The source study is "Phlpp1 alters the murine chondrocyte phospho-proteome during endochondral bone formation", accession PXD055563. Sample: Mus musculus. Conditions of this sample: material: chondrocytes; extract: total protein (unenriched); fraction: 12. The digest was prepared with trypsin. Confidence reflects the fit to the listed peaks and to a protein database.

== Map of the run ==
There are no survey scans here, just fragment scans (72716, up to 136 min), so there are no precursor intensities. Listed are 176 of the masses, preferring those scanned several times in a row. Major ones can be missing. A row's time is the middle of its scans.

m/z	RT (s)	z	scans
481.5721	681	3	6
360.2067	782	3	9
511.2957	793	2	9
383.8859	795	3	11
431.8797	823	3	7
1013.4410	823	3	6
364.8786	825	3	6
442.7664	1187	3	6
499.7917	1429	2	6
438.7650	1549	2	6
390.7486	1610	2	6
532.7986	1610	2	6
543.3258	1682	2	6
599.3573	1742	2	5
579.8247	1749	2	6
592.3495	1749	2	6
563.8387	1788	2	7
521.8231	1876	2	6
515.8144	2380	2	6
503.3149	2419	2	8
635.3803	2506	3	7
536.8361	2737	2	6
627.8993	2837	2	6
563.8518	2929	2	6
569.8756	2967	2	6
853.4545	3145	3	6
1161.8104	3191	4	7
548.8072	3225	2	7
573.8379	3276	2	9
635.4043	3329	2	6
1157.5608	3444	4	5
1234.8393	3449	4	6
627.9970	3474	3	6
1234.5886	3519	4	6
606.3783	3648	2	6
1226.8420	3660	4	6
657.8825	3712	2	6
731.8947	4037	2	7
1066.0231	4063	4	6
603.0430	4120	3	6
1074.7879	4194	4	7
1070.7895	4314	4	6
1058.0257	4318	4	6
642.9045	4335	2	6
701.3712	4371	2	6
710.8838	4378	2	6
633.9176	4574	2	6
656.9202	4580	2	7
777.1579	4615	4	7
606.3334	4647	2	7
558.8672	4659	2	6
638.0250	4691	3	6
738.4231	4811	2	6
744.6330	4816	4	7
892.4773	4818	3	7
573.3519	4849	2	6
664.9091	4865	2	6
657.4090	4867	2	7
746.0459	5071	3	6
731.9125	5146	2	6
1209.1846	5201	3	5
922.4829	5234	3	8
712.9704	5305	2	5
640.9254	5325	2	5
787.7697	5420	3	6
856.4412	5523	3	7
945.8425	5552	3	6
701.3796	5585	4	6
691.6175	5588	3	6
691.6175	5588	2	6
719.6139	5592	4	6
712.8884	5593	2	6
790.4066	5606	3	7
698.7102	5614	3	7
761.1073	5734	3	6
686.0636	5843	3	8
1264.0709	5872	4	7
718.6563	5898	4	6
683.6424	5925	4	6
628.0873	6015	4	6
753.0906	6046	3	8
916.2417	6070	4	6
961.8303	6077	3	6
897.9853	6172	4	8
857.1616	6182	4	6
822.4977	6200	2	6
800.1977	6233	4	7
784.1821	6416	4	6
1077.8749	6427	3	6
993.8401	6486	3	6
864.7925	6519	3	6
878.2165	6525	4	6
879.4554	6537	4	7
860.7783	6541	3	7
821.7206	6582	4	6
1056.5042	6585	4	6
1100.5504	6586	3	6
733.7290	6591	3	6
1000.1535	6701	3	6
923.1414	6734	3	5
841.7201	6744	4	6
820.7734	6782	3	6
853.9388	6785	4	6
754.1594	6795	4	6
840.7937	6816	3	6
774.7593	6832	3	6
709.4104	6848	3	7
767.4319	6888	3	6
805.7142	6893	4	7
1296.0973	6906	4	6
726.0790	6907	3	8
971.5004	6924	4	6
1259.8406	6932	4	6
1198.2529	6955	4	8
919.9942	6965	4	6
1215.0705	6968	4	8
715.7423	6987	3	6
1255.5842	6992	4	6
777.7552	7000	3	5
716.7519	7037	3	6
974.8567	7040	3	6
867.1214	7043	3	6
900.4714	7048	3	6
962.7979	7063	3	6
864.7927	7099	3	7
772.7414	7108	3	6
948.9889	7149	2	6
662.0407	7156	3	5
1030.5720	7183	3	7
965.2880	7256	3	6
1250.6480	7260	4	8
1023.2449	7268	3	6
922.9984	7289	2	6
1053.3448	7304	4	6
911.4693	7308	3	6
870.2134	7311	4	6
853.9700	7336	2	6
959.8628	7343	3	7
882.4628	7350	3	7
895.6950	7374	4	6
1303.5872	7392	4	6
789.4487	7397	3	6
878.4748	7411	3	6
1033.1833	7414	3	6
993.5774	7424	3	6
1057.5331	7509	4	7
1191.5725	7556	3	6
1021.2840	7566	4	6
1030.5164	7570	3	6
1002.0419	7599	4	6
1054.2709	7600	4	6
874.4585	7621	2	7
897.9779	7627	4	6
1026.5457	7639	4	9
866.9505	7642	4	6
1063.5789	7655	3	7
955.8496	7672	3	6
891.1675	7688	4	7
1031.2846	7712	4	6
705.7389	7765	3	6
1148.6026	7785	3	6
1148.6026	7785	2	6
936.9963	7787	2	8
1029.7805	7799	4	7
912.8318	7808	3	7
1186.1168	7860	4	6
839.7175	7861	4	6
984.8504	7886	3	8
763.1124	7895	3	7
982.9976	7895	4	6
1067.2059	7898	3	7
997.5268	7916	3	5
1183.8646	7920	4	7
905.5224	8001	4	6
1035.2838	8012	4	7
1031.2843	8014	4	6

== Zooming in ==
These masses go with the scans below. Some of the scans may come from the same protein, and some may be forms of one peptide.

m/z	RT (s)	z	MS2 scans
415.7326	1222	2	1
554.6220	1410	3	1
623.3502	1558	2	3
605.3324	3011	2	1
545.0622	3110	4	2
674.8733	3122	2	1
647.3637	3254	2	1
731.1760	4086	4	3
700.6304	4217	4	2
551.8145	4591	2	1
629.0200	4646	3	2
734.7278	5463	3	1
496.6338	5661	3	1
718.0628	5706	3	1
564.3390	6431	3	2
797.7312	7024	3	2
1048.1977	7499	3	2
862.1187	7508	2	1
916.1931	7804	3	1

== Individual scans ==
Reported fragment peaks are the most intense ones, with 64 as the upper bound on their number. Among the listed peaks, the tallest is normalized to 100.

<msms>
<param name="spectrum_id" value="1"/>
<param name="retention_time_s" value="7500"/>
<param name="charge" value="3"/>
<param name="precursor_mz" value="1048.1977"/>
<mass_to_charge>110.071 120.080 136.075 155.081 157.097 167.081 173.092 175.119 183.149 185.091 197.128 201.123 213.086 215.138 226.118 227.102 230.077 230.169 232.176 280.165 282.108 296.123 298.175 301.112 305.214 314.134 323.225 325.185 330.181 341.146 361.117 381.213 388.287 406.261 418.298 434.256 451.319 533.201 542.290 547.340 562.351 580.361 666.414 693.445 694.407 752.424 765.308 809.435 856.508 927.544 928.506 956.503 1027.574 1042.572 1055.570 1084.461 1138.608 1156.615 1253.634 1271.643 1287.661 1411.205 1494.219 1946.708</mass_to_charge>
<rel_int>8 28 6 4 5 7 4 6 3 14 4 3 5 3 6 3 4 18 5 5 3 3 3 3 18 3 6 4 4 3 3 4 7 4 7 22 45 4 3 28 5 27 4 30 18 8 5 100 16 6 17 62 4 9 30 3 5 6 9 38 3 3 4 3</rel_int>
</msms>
Best candidate: (+304.21)-ELFDFVTDPSITADNMDAYLEK(+304.21) (near certain, 99%)
Protein: Serine/threonine-protein kinase RIO1 (Riok1, Q922Q2)
Peaks accounted for:
immonium F	120.080
immonium Y	136.075
internal TA-H2O	155.081
internal PS-CO	157.097
internal PS-H2O	167.081
internal TA	173.092
internal PS	185.091
internal IT-H2O	197.128
internal VT	201.123
internal DP	213.086
internal IT	215.138
internal DN	230.077
internal PSI-H2O	280.165
internal TDP-H2O	296.123
internal PSI	298.175
internal ADN	301.112
cleaved tag	305.214
internal TDP	314.134
internal DNM	361.117
a1+	406.261
b1+	434.256
y1+	451.319
b2+	547.340
y2-H2O+	562.351
y2+	580.361
a3+	666.414
y3+	693.445
b3+	694.407
b4+	809.435
y4+	856.508
y5+	927.544
a5+	928.506
b5+	956.503
a6+	1027.574
y6+	1042.572
b6+	1055.570
b7-H2O+	1138.608
b7+	1156.615
b8-H2O+	1253.634
b8+	1271.643
y8+	1287.661

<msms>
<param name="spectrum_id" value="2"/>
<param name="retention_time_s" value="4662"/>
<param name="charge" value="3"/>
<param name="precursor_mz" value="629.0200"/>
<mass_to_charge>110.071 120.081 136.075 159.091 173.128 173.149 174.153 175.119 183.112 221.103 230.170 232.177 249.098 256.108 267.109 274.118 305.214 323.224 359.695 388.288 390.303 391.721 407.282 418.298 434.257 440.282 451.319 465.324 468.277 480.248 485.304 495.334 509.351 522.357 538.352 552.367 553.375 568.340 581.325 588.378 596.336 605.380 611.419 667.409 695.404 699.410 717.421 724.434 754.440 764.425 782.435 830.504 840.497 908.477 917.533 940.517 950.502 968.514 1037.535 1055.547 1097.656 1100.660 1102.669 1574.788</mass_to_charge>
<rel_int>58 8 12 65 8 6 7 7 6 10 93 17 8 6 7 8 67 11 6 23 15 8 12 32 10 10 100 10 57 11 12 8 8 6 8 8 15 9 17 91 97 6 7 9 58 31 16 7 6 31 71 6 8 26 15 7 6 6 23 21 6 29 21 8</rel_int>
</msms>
Best candidate: (+304.21)-YQVSWSLEHK(+304.21) (near certain, 99%)
Protein: Translocon-associated protein subunit delta (Ssr4, Q62186)
Peaks accounted for:
immonium H	110.071
immonium Y	136.075
immonium W	159.091
internal EH-H2O	249.098
internal SW-H2O	256.108
internal EH	267.109
internal SW	274.118
cleaved tag	305.214
a1+	440.282
y1+	451.319
b1+	468.277
a2+	568.340
y2+	588.378
b2+	596.336
a3+	667.409
b3+	695.404
y3-H2O+	699.410
y3+	717.421
a4+	754.440
b4-H2O+	764.425
b4+	782.435
y4+	830.504
y5+	917.533
a5+	940.517
b5-H2O+	950.502
b5+	968.514
b6-H2O+	1037.535
b6+	1055.547

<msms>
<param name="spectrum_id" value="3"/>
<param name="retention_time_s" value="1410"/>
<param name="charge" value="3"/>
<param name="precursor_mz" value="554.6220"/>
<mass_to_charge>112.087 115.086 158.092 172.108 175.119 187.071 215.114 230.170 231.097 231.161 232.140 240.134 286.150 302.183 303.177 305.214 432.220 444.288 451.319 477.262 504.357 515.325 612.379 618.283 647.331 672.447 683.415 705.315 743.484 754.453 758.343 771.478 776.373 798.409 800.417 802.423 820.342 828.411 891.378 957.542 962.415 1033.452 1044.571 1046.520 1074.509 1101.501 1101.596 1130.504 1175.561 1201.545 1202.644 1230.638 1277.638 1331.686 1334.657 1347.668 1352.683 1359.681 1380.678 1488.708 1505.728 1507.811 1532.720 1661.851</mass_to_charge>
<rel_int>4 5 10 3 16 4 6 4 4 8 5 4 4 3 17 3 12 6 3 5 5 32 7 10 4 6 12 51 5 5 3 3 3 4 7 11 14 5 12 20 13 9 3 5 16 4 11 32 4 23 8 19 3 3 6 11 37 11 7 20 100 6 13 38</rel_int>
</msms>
Best candidate: (+304.21)-RAPAAADSGEEAGR (near certain, 99%)
Protein: Crystallin beta-gamma domain containing 1 (Crybg1, A0A0G2JG52)
Peaks accounted for:
immonium R-NH3	112.087
y1-NH3+	158.092
y1+	175.119
internal AD	187.071
y2-NH3+	215.114
b1++	231.161
y2+	232.140
internal APA	240.134
y3-NH3+	286.150
y3+	303.177
cleaved tag	305.214
y4+	432.220
a2+	504.357
b2-NH3+	515.325
b3-NH3+	612.379
y6+	618.283
b4-NH3+	683.415
y7+	705.315
a5+	743.484
b5-NH3+	754.453
b5+	771.478
y8+	820.342
y9+	891.378
b7+	957.542
y10+	962.415
y11+	1033.452
b8+	1044.571
b9+	1101.596
y12+	1130.504
y13+	1201.545
a10+	1202.644
b10+	1230.638
a11+	1331.686
b11+	1359.681
parent+	1661.851

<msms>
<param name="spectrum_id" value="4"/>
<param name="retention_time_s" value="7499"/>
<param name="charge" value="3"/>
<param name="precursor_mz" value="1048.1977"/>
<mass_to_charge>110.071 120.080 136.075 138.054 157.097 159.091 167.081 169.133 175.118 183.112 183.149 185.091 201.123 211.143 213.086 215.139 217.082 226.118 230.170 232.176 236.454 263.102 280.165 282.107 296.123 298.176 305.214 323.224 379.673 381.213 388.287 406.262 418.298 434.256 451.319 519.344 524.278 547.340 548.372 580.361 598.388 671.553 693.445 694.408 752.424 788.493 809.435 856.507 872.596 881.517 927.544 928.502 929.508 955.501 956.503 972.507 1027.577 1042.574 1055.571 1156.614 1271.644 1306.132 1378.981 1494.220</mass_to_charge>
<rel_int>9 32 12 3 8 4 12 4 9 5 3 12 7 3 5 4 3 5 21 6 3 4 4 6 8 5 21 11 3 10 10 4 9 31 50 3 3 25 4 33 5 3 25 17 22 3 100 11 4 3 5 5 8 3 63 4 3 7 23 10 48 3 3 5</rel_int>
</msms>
Same precursor as scan 1 and at about the same time. Shared peaks include scan 1's b7+, b8+, y1+, y2+, y3+, y4+, y5+ and y6+.
Best candidate: (+304.21)-ELFDFVTDPSITADNMDAYLEK(+304.21) (near certain, 99%)
Protein: Serine/threonine-protein kinase RIO1 (Riok1, Q922Q2)
Peaks accounted for:
immonium F	120.080
immonium Y	136.075
internal PS-CO	157.097
internal PS-H2O	167.081
internal VT-H2O	183.112
internal PS	185.091
internal VT	201.123
internal DP	213.086
internal IT	215.139
internal TD	217.082
internal FD	263.102
internal PSI-H2O	280.165
internal PSI	298.176
cleaved tag	305.214
a1+	406.262
b1+	434.256
y1+	451.319
a2+	519.344
b2+	547.340
y2+	580.361
y3+	693.445
b3+	694.408
b4+	809.435
y4+	856.507
y5+	927.544
a5+	928.502
b5+	956.503
a6+	1027.577
y6+	1042.574
b6+	1055.571
b7+	1156.614
b8+	1271.644

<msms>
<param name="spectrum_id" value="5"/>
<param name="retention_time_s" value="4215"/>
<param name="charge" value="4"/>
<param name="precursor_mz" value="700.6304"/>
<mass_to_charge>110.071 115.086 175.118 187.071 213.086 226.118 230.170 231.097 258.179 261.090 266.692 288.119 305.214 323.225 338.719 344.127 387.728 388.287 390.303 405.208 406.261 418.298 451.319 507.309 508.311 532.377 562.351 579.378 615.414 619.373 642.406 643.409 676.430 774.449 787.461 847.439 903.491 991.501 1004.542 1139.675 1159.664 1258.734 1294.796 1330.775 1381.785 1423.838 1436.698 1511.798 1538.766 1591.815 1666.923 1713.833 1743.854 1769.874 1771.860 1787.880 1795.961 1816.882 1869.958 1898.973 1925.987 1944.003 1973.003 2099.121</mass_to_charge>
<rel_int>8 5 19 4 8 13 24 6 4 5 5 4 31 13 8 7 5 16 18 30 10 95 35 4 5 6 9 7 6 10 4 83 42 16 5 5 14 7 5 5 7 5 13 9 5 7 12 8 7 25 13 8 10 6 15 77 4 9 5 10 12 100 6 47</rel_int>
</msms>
Best candidate: (+304.21)-LPQMETEGADEGK(+304.21)EPQK(+304.21) (near certain, 99%)
Protein: E3 ubiquitin-protein ligase UBR4 (Ubr4, A2AN08)
Peaks accounted for:
internal TEG	288.119
cleaved tag	305.214
y3++	338.719
a1+	390.303
b1+	418.298
y1+	451.319
y2-NH3+	562.351
y2+	579.378
a3+	615.414
internal EGK(+304.21)	619.373
b3+	643.409
y3+	676.430
b4+	774.449
y4-H2O+	787.461
b5+	903.491
b6+	1004.542
y6+	1294.796
y7+	1423.838
y10+	1666.923
y11+	1795.961

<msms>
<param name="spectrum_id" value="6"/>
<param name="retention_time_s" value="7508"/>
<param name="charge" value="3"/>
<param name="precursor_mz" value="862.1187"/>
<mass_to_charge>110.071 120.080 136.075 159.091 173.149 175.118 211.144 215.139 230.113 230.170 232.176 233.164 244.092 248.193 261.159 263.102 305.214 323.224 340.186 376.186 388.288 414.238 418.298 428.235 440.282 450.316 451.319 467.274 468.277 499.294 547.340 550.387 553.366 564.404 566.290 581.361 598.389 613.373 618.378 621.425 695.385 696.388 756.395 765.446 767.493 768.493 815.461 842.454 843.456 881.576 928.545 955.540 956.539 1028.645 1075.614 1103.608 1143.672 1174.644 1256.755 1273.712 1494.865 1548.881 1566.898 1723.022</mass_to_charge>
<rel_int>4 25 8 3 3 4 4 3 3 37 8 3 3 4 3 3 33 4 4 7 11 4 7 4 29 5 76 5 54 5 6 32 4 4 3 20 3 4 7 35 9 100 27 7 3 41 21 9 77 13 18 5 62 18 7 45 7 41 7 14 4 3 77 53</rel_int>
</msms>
Best candidate: (+304.21)-GHAADVFEAYTQLLTEM(+15.99)VLR (very likely, 90%)
Protein: E3 ubiquitin-protein ligase UBR4 (Ubr4, A2AN08)
Peaks accounted for:
immonium H	110.071
immonium F	120.080
immonium Y	136.075
y1+	175.118
cleaved tag	305.214
b6++	428.235
b2+	499.294
b8++	566.290
b5+	756.395

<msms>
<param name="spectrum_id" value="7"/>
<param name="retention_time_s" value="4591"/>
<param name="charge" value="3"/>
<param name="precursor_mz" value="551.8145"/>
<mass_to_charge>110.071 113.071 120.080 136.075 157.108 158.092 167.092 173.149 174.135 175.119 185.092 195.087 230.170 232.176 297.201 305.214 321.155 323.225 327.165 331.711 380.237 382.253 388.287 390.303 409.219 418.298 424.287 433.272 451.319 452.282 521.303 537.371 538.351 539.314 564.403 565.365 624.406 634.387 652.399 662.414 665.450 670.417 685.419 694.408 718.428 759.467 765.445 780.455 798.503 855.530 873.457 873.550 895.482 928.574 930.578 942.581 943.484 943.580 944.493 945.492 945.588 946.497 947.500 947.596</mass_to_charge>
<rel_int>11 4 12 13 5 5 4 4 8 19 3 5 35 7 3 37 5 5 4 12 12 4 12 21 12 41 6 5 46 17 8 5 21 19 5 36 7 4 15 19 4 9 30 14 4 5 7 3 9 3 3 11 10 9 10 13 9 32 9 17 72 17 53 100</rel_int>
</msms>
Best candidate: none found

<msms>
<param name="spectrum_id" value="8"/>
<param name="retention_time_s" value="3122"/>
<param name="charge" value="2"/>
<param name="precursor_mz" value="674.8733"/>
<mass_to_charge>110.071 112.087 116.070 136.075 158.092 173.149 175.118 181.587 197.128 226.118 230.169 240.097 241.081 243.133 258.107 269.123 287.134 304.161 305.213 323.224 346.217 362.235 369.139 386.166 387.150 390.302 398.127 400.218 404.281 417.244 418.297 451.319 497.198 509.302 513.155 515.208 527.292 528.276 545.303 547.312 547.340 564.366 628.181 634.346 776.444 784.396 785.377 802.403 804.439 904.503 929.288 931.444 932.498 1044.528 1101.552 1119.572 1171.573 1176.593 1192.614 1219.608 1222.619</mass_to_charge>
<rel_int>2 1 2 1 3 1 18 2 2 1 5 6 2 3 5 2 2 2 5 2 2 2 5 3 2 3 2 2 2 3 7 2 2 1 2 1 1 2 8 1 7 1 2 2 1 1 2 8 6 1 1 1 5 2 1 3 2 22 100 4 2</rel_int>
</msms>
Best candidate: (+304.21)-LEQEQLER (near certain, 99%)
Protein: Protein enabled homolog (Enah, Q03173)
Peaks accounted for:
immonium R-NH3	112.087
y1-NH3+	158.092
y1+	175.118
y2-NH3+	287.134
y2+	304.161
cleaved tag	305.213
internal EQE-H2O	369.139
internal QEQ	386.166
internal EQE	387.150
a1+	390.302
y3-NH3+	400.218
y3+	417.244
b1+	418.297
internal EQEQ	515.208
y4-H2O+	527.292
y4-NH3+	528.276
y4+	545.303
b2+	547.340
a4+	776.444
y6-H2O+	784.396
y6-NH3+	785.377
y6+	802.403
b4+	804.439
a5+	904.503
y7+	931.444
b5+	932.498

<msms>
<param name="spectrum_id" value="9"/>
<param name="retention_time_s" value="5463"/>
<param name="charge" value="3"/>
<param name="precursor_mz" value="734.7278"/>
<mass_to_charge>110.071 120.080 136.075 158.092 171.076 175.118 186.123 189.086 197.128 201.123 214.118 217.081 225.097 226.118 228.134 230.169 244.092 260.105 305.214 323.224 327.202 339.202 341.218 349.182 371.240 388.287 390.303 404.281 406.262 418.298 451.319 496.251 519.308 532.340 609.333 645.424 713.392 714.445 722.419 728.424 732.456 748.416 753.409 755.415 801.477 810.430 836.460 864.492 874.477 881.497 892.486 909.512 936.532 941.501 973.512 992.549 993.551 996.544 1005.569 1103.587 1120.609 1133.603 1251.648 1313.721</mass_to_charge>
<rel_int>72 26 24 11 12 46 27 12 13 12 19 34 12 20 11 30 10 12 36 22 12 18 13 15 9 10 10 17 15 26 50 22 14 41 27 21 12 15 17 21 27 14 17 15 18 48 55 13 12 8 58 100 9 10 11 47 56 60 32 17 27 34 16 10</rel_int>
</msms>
Best candidate: (+304.21)-LNLSC(+57.02)IHSPVVNELM(+15.99)R (near certain, 99%)
Protein: Nucleolar protein 58 (Nop58, Q6DFW4)
Peaks accounted for:
immonium H	110.071
y1-NH3+	158.092
y1+	175.118
cleaved tag	305.214
y3-CH4SO+	371.240
a1+	390.303
b1+	418.298
b2+	532.340
b3+	645.424
b10++	713.392
b4-H2O+	714.445
b4+	732.456
a5+	864.492
b5-H2O+	874.477
b5+	892.486
y8-CH4SO+	909.512
y8+	973.512
y9-CH4SO+	996.544
b6+	1005.569
y10-CH4SO+	1133.603

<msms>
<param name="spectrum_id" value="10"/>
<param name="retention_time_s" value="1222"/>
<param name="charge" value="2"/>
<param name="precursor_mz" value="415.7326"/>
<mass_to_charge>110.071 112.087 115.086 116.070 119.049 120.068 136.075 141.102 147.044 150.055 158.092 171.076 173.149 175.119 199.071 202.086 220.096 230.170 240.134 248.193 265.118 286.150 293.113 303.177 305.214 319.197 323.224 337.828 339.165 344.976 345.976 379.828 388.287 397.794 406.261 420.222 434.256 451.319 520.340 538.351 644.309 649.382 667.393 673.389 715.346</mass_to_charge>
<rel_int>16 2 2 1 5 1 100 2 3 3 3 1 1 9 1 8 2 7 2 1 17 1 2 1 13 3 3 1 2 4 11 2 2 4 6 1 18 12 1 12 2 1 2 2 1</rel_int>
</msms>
Best candidate: not identified

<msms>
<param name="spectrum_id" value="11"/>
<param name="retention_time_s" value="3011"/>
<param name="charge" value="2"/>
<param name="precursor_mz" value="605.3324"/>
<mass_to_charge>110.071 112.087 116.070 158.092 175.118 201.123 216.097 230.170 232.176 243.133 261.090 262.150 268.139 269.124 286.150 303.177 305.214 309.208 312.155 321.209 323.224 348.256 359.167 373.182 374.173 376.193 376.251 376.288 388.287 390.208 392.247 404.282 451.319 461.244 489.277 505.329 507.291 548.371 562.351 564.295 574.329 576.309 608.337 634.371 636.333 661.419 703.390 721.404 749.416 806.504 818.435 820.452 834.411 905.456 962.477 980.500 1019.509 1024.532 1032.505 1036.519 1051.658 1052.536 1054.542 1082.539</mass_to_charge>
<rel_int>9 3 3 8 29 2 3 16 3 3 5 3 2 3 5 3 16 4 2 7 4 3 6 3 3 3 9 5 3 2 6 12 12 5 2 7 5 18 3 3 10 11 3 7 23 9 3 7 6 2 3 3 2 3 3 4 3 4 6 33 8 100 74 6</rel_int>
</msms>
Best candidate: (+304.21)-AMEIASQR (near certain, 99%)
Protein: Serine/threonine-protein kinase RIO1 (Riok1, Q922Q2)
Peaks accounted for:
immonium R-NH3	112.087
y1-NH3+	158.092
y1+	175.118
y2-NH3+	286.150
y2+	303.177
cleaved tag	305.214
a1+	348.256
y3-NH3+	373.182
internal MEI	374.173
b1+	376.251
y3+	390.208
y4+	461.244
b2-H2O+	489.277
b2+	507.291
y5+	574.329
a3+	608.337
b3+	636.333
b4+	749.416
b5+	820.452
y7+	834.411
Another precursor seems to contribute: (+304.21)-SLESINSR (2+, m/z 605.34): y2+ 262.150, y3+ 376.193, b2+ 505.329, y5+ 576.309, b3+ 634.371, b4+ 721.404, y7+ 818.435

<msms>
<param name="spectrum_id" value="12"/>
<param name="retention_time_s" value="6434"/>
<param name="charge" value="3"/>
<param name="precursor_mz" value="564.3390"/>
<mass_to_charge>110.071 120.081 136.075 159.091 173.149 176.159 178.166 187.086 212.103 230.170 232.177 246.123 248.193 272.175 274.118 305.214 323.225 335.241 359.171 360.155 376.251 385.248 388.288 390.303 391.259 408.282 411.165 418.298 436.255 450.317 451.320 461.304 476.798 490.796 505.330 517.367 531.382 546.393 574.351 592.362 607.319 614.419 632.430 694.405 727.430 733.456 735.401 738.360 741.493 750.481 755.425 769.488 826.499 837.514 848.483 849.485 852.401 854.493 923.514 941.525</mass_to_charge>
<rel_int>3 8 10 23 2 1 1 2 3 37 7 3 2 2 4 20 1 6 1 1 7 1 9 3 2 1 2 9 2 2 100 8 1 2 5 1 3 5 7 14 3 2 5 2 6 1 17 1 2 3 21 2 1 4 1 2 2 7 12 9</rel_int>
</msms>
Best candidate: (+304.21)-ISSYVSWIK(+304.21) (near certain, 99%)
Protein: E3 ubiquitin-protein ligase UBR4 (Ubr4, A2AN08)
Peaks accounted for:
immonium Y	136.075
immonium W	159.091
internal SW-CO	246.123
internal SW	274.118
cleaved tag	305.214
a1+	390.303
b1+	418.298
y1+	451.320
b2+	505.330
y2-H2O+	546.393
b3-H2O+	574.351
b3+	592.362
a4+	727.430
y3-NH3+	733.456
y3+	750.481
b4+	755.425
a5+	826.499
y4+	837.514
b5+	854.493
b6-H2O+	923.514
b6+	941.525

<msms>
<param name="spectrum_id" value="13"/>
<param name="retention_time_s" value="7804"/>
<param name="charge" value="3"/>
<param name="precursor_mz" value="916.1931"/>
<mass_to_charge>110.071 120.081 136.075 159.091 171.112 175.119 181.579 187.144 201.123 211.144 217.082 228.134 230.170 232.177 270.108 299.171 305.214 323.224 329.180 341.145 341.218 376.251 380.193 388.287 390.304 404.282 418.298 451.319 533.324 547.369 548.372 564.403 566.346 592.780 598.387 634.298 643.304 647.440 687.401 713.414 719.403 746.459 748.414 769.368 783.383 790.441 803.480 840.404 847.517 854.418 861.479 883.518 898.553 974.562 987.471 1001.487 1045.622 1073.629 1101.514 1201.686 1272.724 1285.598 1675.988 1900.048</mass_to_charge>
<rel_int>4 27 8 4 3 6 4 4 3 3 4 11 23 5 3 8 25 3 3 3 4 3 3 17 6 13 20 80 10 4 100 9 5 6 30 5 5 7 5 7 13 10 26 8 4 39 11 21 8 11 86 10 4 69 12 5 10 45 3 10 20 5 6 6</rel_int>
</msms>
Best candidate: (+304.21)-VEWAALVQAADTLNLAEVPK(+304.21) (near certain, 99%)
Protein: Multifunctional methyltransferase subunit TRM112-like protein (Trmt112, Q9DCG9)
Peaks accounted for:
immonium W	159.091
internal DT	217.082
internal VQ	228.134
internal VQA	299.171
cleaved tag	305.214
internal TLN	329.180
internal LVQ	341.218
b1+	404.282
y1+	451.319
b2+	533.324
y2+	548.372
y3+	647.440
b3+	719.403
b4+	790.441
y5+	847.517
b5+	861.479
b6+	974.562
b7+	1073.629
b8+	1201.686
b9+	1272.724
b15+	1900.048

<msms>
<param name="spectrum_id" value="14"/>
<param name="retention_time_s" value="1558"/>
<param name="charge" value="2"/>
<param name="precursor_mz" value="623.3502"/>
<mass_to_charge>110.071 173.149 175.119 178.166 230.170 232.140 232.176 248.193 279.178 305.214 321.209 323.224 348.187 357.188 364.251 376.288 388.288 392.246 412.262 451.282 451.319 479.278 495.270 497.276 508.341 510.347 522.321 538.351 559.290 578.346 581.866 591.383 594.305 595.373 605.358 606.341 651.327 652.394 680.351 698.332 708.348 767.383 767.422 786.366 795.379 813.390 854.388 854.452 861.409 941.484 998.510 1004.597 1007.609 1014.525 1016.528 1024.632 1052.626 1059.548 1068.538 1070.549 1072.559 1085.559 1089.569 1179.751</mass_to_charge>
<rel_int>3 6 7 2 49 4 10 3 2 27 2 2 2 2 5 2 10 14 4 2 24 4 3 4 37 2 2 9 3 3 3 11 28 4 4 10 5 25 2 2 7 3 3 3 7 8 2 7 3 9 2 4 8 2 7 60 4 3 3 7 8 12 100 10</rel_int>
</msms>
Best candidate: (+304.21)-SSN(+0.98)GGSK(+304.21) (near certain, 99%)
Protein: E3 ubiquitin-protein ligase UBR4 (Ubr4, A2AN08)
Peaks accounted for:
cleaved tag	305.214
a1+	364.251
b1+	392.246
a2+	451.282
y1+	451.319
b2+	479.278
y2+	538.351
y3-NH3+	578.346
b3+	594.305
y3+	595.373
b4+	651.327
y4+	652.394
a5+	680.351
b5+	708.348
a6+	767.383
y5+	767.422
b6+	795.379
y6+	854.452

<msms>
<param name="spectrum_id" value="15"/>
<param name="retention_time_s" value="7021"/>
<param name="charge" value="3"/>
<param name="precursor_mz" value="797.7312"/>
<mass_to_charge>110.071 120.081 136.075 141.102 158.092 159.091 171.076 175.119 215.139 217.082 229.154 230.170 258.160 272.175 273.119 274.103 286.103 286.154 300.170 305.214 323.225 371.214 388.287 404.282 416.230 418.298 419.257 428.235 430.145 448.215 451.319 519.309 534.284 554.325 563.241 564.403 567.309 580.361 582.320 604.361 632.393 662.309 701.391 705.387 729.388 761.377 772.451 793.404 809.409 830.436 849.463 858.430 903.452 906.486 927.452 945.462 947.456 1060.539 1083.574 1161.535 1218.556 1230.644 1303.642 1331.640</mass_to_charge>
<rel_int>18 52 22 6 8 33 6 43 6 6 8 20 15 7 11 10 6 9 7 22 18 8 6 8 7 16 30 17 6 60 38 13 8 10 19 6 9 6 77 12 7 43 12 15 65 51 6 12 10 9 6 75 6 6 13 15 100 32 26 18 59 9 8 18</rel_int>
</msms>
Best candidate: (+304.21)-NYFESTDGLIWVVDSADR (near certain, 99%)
Protein: ADP-ribosylation factor-like protein 2 (Arl2, Q9D0J4)
Peaks accounted for:
immonium F	120.081
immonium Y	136.075
y1-NH3+	158.092
immonium W	159.091
y1+	175.119
internal ES	217.082
internal WV-CO	258.160
internal IW-CO	272.175
y2-NH3+	273.119
internal TDG	274.103
internal WV	286.154
internal IW	300.170
cleaved tag	305.214
b1+	419.257
y4+	448.215
a2+	554.325
y5+	563.241
b2+	582.320
y6+	662.309
a3+	701.391
b3+	729.388
y7+	761.377
a4+	830.436
b4+	858.430
b5-H2O+	927.452
b5+	945.462
y8+	947.456
y9+	1060.539
b7+	1161.535
b8+	1218.556
y11+	1230.644
a9+	1303.642
b9+	1331.640

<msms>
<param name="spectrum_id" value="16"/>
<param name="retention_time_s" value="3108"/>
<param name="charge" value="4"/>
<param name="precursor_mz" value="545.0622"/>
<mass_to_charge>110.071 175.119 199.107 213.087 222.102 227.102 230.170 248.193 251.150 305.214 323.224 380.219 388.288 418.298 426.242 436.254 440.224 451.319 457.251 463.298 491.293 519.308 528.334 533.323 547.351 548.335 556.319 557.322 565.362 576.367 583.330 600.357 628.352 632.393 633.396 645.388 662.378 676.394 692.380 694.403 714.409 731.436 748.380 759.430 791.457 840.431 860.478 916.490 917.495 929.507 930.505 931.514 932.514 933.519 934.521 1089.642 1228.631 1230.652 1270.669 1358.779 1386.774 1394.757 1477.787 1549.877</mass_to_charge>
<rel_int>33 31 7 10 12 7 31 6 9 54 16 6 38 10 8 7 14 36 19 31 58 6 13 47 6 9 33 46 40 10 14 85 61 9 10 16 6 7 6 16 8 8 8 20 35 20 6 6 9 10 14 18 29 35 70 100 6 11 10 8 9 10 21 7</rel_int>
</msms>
Best candidate: (+304.21)-WHPDK(+304.21)NPENK(+304.21) (near certain, 99%)
Protein: DnaJ homolog subfamily B member 6 (Dnajb6, O54946) (or a close relative)
Peaks accounted for:
immonium H	110.071
cleaved tag	305.214
y1+	451.319
a1+	463.298
b1+	491.293
y2-H2O+	547.351
y2-NH3+	548.335
y2+	565.362
a2+	600.357
b2+	628.352
internal PDK(+304.21)	645.388
internal DK(+304.21)N	662.378
y3-H2O+	676.394
y3+	694.403
internal PDK(+304.21)N	759.430
y4+	791.457
b4+	840.431
a6+	1358.779
b6+	1386.774
y8+	1549.877

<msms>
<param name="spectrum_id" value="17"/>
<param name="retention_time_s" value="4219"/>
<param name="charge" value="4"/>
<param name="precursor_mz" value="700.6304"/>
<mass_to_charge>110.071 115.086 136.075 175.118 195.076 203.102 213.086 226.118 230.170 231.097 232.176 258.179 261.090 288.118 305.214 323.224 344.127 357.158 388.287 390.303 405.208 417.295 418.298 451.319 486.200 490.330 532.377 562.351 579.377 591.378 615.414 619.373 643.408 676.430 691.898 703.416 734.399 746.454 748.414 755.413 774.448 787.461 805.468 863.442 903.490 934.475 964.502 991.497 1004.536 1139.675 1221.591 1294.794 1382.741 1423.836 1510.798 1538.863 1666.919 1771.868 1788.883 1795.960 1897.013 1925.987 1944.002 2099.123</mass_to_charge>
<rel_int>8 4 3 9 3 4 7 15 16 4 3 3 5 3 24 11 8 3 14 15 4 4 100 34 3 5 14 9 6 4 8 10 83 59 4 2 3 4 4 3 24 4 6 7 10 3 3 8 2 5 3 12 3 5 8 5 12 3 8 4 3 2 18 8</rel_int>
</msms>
Same precursor as scan 5 and at about the same time. Shared peaks include that scan's b6+, y1+, y2+, y3+, y6+, y7+, y10+ and y11+.
Best candidate: (+304.21)-LPQMETEGADEGK(+304.21)EPQK(+304.21) (near certain, 99%)
Protein: E3 ubiquitin-protein ligase UBR4 (Ubr4, A2AN08)
Peaks accounted for:
internal ET-CO	203.102
internal ET-H2O	213.086
internal PQ	226.118
internal ET	231.097
internal ME	261.090
internal TEG	288.118
cleaved tag	305.214
internal PQM	357.158
a1+	390.303
b1+	418.298
y1+	451.319
internal PQME	486.200
internal GK(+304.21)	490.330
y2-NH3+	562.351
y2+	579.377
a3+	615.414
internal EGK(+304.21)	619.373
b3+	643.408
y3+	676.430
y7-H2O++	703.416
internal DEGK(+304.21)	734.399
a4+	746.454
internal EGK(+304.21)E	748.414
b4+	774.448
y4-H2O+	787.461
y4+	805.468
b5+	903.490
b6+	1004.536
y6+	1294.794
y7+	1423.836
y8+	1538.863
y10+	1666.919
y11+	1795.960
y12+	1897.013

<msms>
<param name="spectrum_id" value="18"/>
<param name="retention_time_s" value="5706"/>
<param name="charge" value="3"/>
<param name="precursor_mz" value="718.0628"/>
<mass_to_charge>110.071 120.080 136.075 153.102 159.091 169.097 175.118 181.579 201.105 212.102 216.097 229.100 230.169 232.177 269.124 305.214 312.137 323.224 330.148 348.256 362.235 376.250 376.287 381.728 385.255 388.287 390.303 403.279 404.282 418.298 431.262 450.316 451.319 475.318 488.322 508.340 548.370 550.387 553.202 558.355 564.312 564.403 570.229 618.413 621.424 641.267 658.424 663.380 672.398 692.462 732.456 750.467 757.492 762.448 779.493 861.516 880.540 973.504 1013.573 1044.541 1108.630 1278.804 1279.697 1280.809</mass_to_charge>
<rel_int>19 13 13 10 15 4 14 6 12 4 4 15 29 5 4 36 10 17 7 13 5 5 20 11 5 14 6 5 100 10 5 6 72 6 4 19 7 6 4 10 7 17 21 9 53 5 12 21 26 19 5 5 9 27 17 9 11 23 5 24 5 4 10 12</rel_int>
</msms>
Best candidate: (+304.21)-VPGNWDAPMTSAGLK(+304.21) (near certain, 99%)
Protein: DnaJ homolog subfamily B member 6 (Dnajb6, O54946)
Peaks accounted for:
immonium W	159.091
internal AP	169.097
internal PM-CO	201.105
internal SAG	216.097
internal PM	229.100
internal PGN	269.124
cleaved tag	305.214
internal PMT-H2O	312.137
internal PMT	330.148
a1+	376.287
b1+	404.282
y1+	451.319
b3+	558.355
y2+	564.403
internal PGNWD	570.229
y3+	621.424
internal PGNWDA	641.267
b4+	672.398
y4+	692.462
y5+	779.493
y6+	880.540
b6+	973.504
b7+	1044.541
y8+	1108.630

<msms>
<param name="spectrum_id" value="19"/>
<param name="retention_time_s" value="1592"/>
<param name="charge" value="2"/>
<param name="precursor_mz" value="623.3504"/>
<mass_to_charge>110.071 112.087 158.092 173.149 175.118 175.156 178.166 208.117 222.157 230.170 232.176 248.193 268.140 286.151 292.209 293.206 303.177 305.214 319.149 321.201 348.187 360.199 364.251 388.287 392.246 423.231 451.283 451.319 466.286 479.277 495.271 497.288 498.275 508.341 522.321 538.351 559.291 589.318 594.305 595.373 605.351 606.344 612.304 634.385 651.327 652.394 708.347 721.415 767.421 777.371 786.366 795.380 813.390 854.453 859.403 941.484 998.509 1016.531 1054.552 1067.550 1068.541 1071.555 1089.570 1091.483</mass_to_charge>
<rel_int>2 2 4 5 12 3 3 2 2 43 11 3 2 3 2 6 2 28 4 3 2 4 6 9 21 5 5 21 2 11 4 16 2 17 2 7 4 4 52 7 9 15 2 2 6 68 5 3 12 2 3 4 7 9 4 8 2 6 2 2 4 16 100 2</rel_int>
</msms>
The same precursor as scan 14. Recurring here: scan 14's b5+, b6+, y1+, y2+, y3+, y4+, y5+ and y6+.
Best candidate: (+304.21)-SSN(+0.98)GGSK(+304.21) (near certain, 99%)
Protein: E3 ubiquitin-protein ligase UBR4 (Ubr4, A2AN08)
Peaks accounted for:
cleaved tag	305.214
a1+	364.251
b1+	392.246
a2+	451.283
y1+	451.319
b2+	479.277
y2+	538.351
b3+	594.305
y3+	595.373
y4-H2O+	634.385
b4+	651.327
y4+	652.394
b5+	708.347
y5+	767.421
b6-H2O+	777.371
b6+	795.380
y6+	854.453

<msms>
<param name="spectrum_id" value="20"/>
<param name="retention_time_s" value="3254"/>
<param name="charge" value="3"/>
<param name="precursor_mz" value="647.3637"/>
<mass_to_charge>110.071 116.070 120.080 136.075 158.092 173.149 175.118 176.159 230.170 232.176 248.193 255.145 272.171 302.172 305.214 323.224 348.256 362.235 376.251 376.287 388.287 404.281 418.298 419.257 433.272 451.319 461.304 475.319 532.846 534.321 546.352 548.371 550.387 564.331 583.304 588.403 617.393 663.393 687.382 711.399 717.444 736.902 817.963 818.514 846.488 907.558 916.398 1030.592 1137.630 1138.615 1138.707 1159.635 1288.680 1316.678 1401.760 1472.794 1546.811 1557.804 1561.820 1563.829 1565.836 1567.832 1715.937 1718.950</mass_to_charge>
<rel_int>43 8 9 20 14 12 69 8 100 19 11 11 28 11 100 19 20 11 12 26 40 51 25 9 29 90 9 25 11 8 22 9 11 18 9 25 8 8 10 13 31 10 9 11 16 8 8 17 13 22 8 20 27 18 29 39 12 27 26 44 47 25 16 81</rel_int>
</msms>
Best candidate: (+304.21)-VALEEM(+15.99)ENK(+304.21)PR (near certain, 99%)
Protein: E3 ubiquitin-protein ligase UBR4 (Ubr4, A2AN08)
Peaks accounted for:
y1-NH3+	158.092
y1+	175.118
y2-NH3+	255.145
y2+	272.171
cleaved tag	305.214
a1+	376.287
b1+	404.281
b2+	475.319
b3+	588.403
b4+	717.444
y4+	818.514
b5+	846.488
y6-CH4SO+	1030.592
y7-CH4SO+	1159.635
y8-CH4SO+	1288.680
y9-CH4SO+	1401.760
y10-CH4SO+	1472.794

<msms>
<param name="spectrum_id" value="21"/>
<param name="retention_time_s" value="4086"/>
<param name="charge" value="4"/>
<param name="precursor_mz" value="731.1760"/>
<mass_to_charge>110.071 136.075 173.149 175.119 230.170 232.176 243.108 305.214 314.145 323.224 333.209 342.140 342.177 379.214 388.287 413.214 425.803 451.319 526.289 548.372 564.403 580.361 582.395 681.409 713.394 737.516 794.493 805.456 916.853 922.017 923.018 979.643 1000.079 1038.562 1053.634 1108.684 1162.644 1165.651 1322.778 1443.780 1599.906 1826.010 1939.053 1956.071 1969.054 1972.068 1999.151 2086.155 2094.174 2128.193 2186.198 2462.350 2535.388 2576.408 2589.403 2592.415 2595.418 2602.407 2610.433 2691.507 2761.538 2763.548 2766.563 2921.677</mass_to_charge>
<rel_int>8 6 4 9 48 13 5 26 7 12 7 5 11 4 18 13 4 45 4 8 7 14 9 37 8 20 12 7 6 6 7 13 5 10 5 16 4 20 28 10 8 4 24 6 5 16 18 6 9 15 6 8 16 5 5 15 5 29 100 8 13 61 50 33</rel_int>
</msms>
Best candidate: (+304.21)-K(+304.21)IEEVDK(+304.21)EDEITEK(+304.21) (near certain, 99%)
Protein: Nucleolar protein 58 (Nop58, Q6DFW4)
Peaks accounted for:
cleaved tag	305.214
b2++	425.803
y1+	451.319
y2+	580.361
y3+	681.409
b1+	737.516
y4+	794.493
b3+	979.643
b9++	1000.079
y6+	1038.562
b4+	1108.684
b6+	1322.778
y8+	1599.906
b9+	1999.151
b10+	2128.193
parent+	2921.677

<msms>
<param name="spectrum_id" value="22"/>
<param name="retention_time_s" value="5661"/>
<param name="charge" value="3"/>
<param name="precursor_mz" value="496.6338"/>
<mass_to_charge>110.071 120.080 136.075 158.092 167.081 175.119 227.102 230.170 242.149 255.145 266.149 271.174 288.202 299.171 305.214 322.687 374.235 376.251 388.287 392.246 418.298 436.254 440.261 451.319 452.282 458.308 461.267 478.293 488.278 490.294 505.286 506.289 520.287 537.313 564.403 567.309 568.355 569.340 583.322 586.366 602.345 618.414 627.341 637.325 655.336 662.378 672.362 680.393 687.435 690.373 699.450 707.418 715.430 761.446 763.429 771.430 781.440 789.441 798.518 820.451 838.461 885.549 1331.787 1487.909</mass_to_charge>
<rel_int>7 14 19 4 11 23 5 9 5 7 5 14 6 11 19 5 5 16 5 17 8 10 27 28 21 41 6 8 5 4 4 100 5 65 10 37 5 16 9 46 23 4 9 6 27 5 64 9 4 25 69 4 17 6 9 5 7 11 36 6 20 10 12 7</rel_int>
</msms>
Best candidate: (+304.21)-SNPSVLQGLLR (near certain, 99%)
Protein: E3 ubiquitin-protein ligase UBR4 (Ubr4, A2AN08)
Peaks accounted for:
y1-NH3+	158.092
y1+	175.119
internal LQ	242.149
y2-NH3+	271.174
y2+	288.202
internal LQG	299.171
cleaved tag	305.214
b1+	392.246
y4+	458.308
a2+	478.293
b2-H2O+	488.278
b2+	506.289
y5-NH3+	569.340
y5+	586.366
a4+	662.378
b4-H2O+	672.362
b4+	690.373
y6+	699.450
a5+	761.446
b5-H2O+	771.430
b5+	789.441
y7+	798.518
y8+	885.549

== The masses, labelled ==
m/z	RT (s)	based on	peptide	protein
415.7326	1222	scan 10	not assigned	-
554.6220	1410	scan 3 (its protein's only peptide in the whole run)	(+304.21)-RAPAAADSGEEAGR	Crybg1 (rests on one peptide)
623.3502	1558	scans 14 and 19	(+304.21)-SSN(+0.98)GGSK(+304.21)	Ubr4
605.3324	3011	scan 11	(+304.21)-AMEIASQR	Riok1
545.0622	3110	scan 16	(+304.21)-WHPDK(+304.21)NPENK(+304.21)	Dnajb6 (or a close relative)
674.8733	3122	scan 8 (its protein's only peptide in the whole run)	(+304.21)-LEQEQLER	Enah (rests on one peptide)
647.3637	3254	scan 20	(+304.21)-VALEEM(+15.99)ENK(+304.21)PR	Ubr4
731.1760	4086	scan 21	(+304.21)-K(+304.21)IEEVDK(+304.21)EDEITEK(+304.21)	Nop58
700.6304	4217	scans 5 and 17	(+304.21)-LPQMETEGADEGK(+304.21)EPQK(+304.21)	Ubr4
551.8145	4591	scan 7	not assigned	-
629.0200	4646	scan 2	(+304.21)-YQVSWSLEHK(+304.21)	Ssr4
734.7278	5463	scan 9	(+304.21)-LNLSC(+57.02)IHSPVVNELM(+15.99)R	Nop58
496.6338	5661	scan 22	(+304.21)-SNPSVLQGLLR	Ubr4
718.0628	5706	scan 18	(+304.21)-VPGNWDAPMTSAGLK(+304.21)	Dnajb6
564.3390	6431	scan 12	(+304.21)-ISSYVSWIK(+304.21)	Ubr4
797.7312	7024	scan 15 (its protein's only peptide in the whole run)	(+304.21)-NYFESTDGLIWVVDSADR	Arl2 (rests on one peptide)
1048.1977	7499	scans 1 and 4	(+304.21)-ELFDFVTDPSITADNMDAYLEK(+304.21)	Riok1
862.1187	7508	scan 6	(+304.21)-GHAADVFEAYTQLLTEM(+15.99)VLR	Ubr4
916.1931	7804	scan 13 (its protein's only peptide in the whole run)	(+304.21)-VEWAALVQAADTLNLAEVPK(+304.21)	Trmt112 (rests on one peptide)

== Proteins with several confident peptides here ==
- Scans 1, 4 and 11: 2 peptides of Serine/threonine-protein kinase RIO1 (Riok1, Q922Q2). These scans cover residues 379-408 of its 567 residues.
- Scans 5, 6, 12, 14, 17, 19, 20 and 22: 6 peptides of E3 ubiquitin-protein ligase UBR4 (Ubr4, A2AN08). These scans cover residues 1047-1055, 2151-2157, 2594-2610, 3144-3163, 4605-4615 and 4859-4869 of its 5180 residues.
- Scans 9 and 21: 2 peptides of Nucleolar protein 58 (Nop58, Q6DFW4). These scans cover residues 102-117 and 444-457 of its 536 residues.
- Scans 16 and 18: 2 peptides of DnaJ homolog subfamily B member 6 (Dnajb6, O54946). These scans cover residues 30-39 and 327-341 of its 365 residues. 1 of the peptides could also come from a close relative.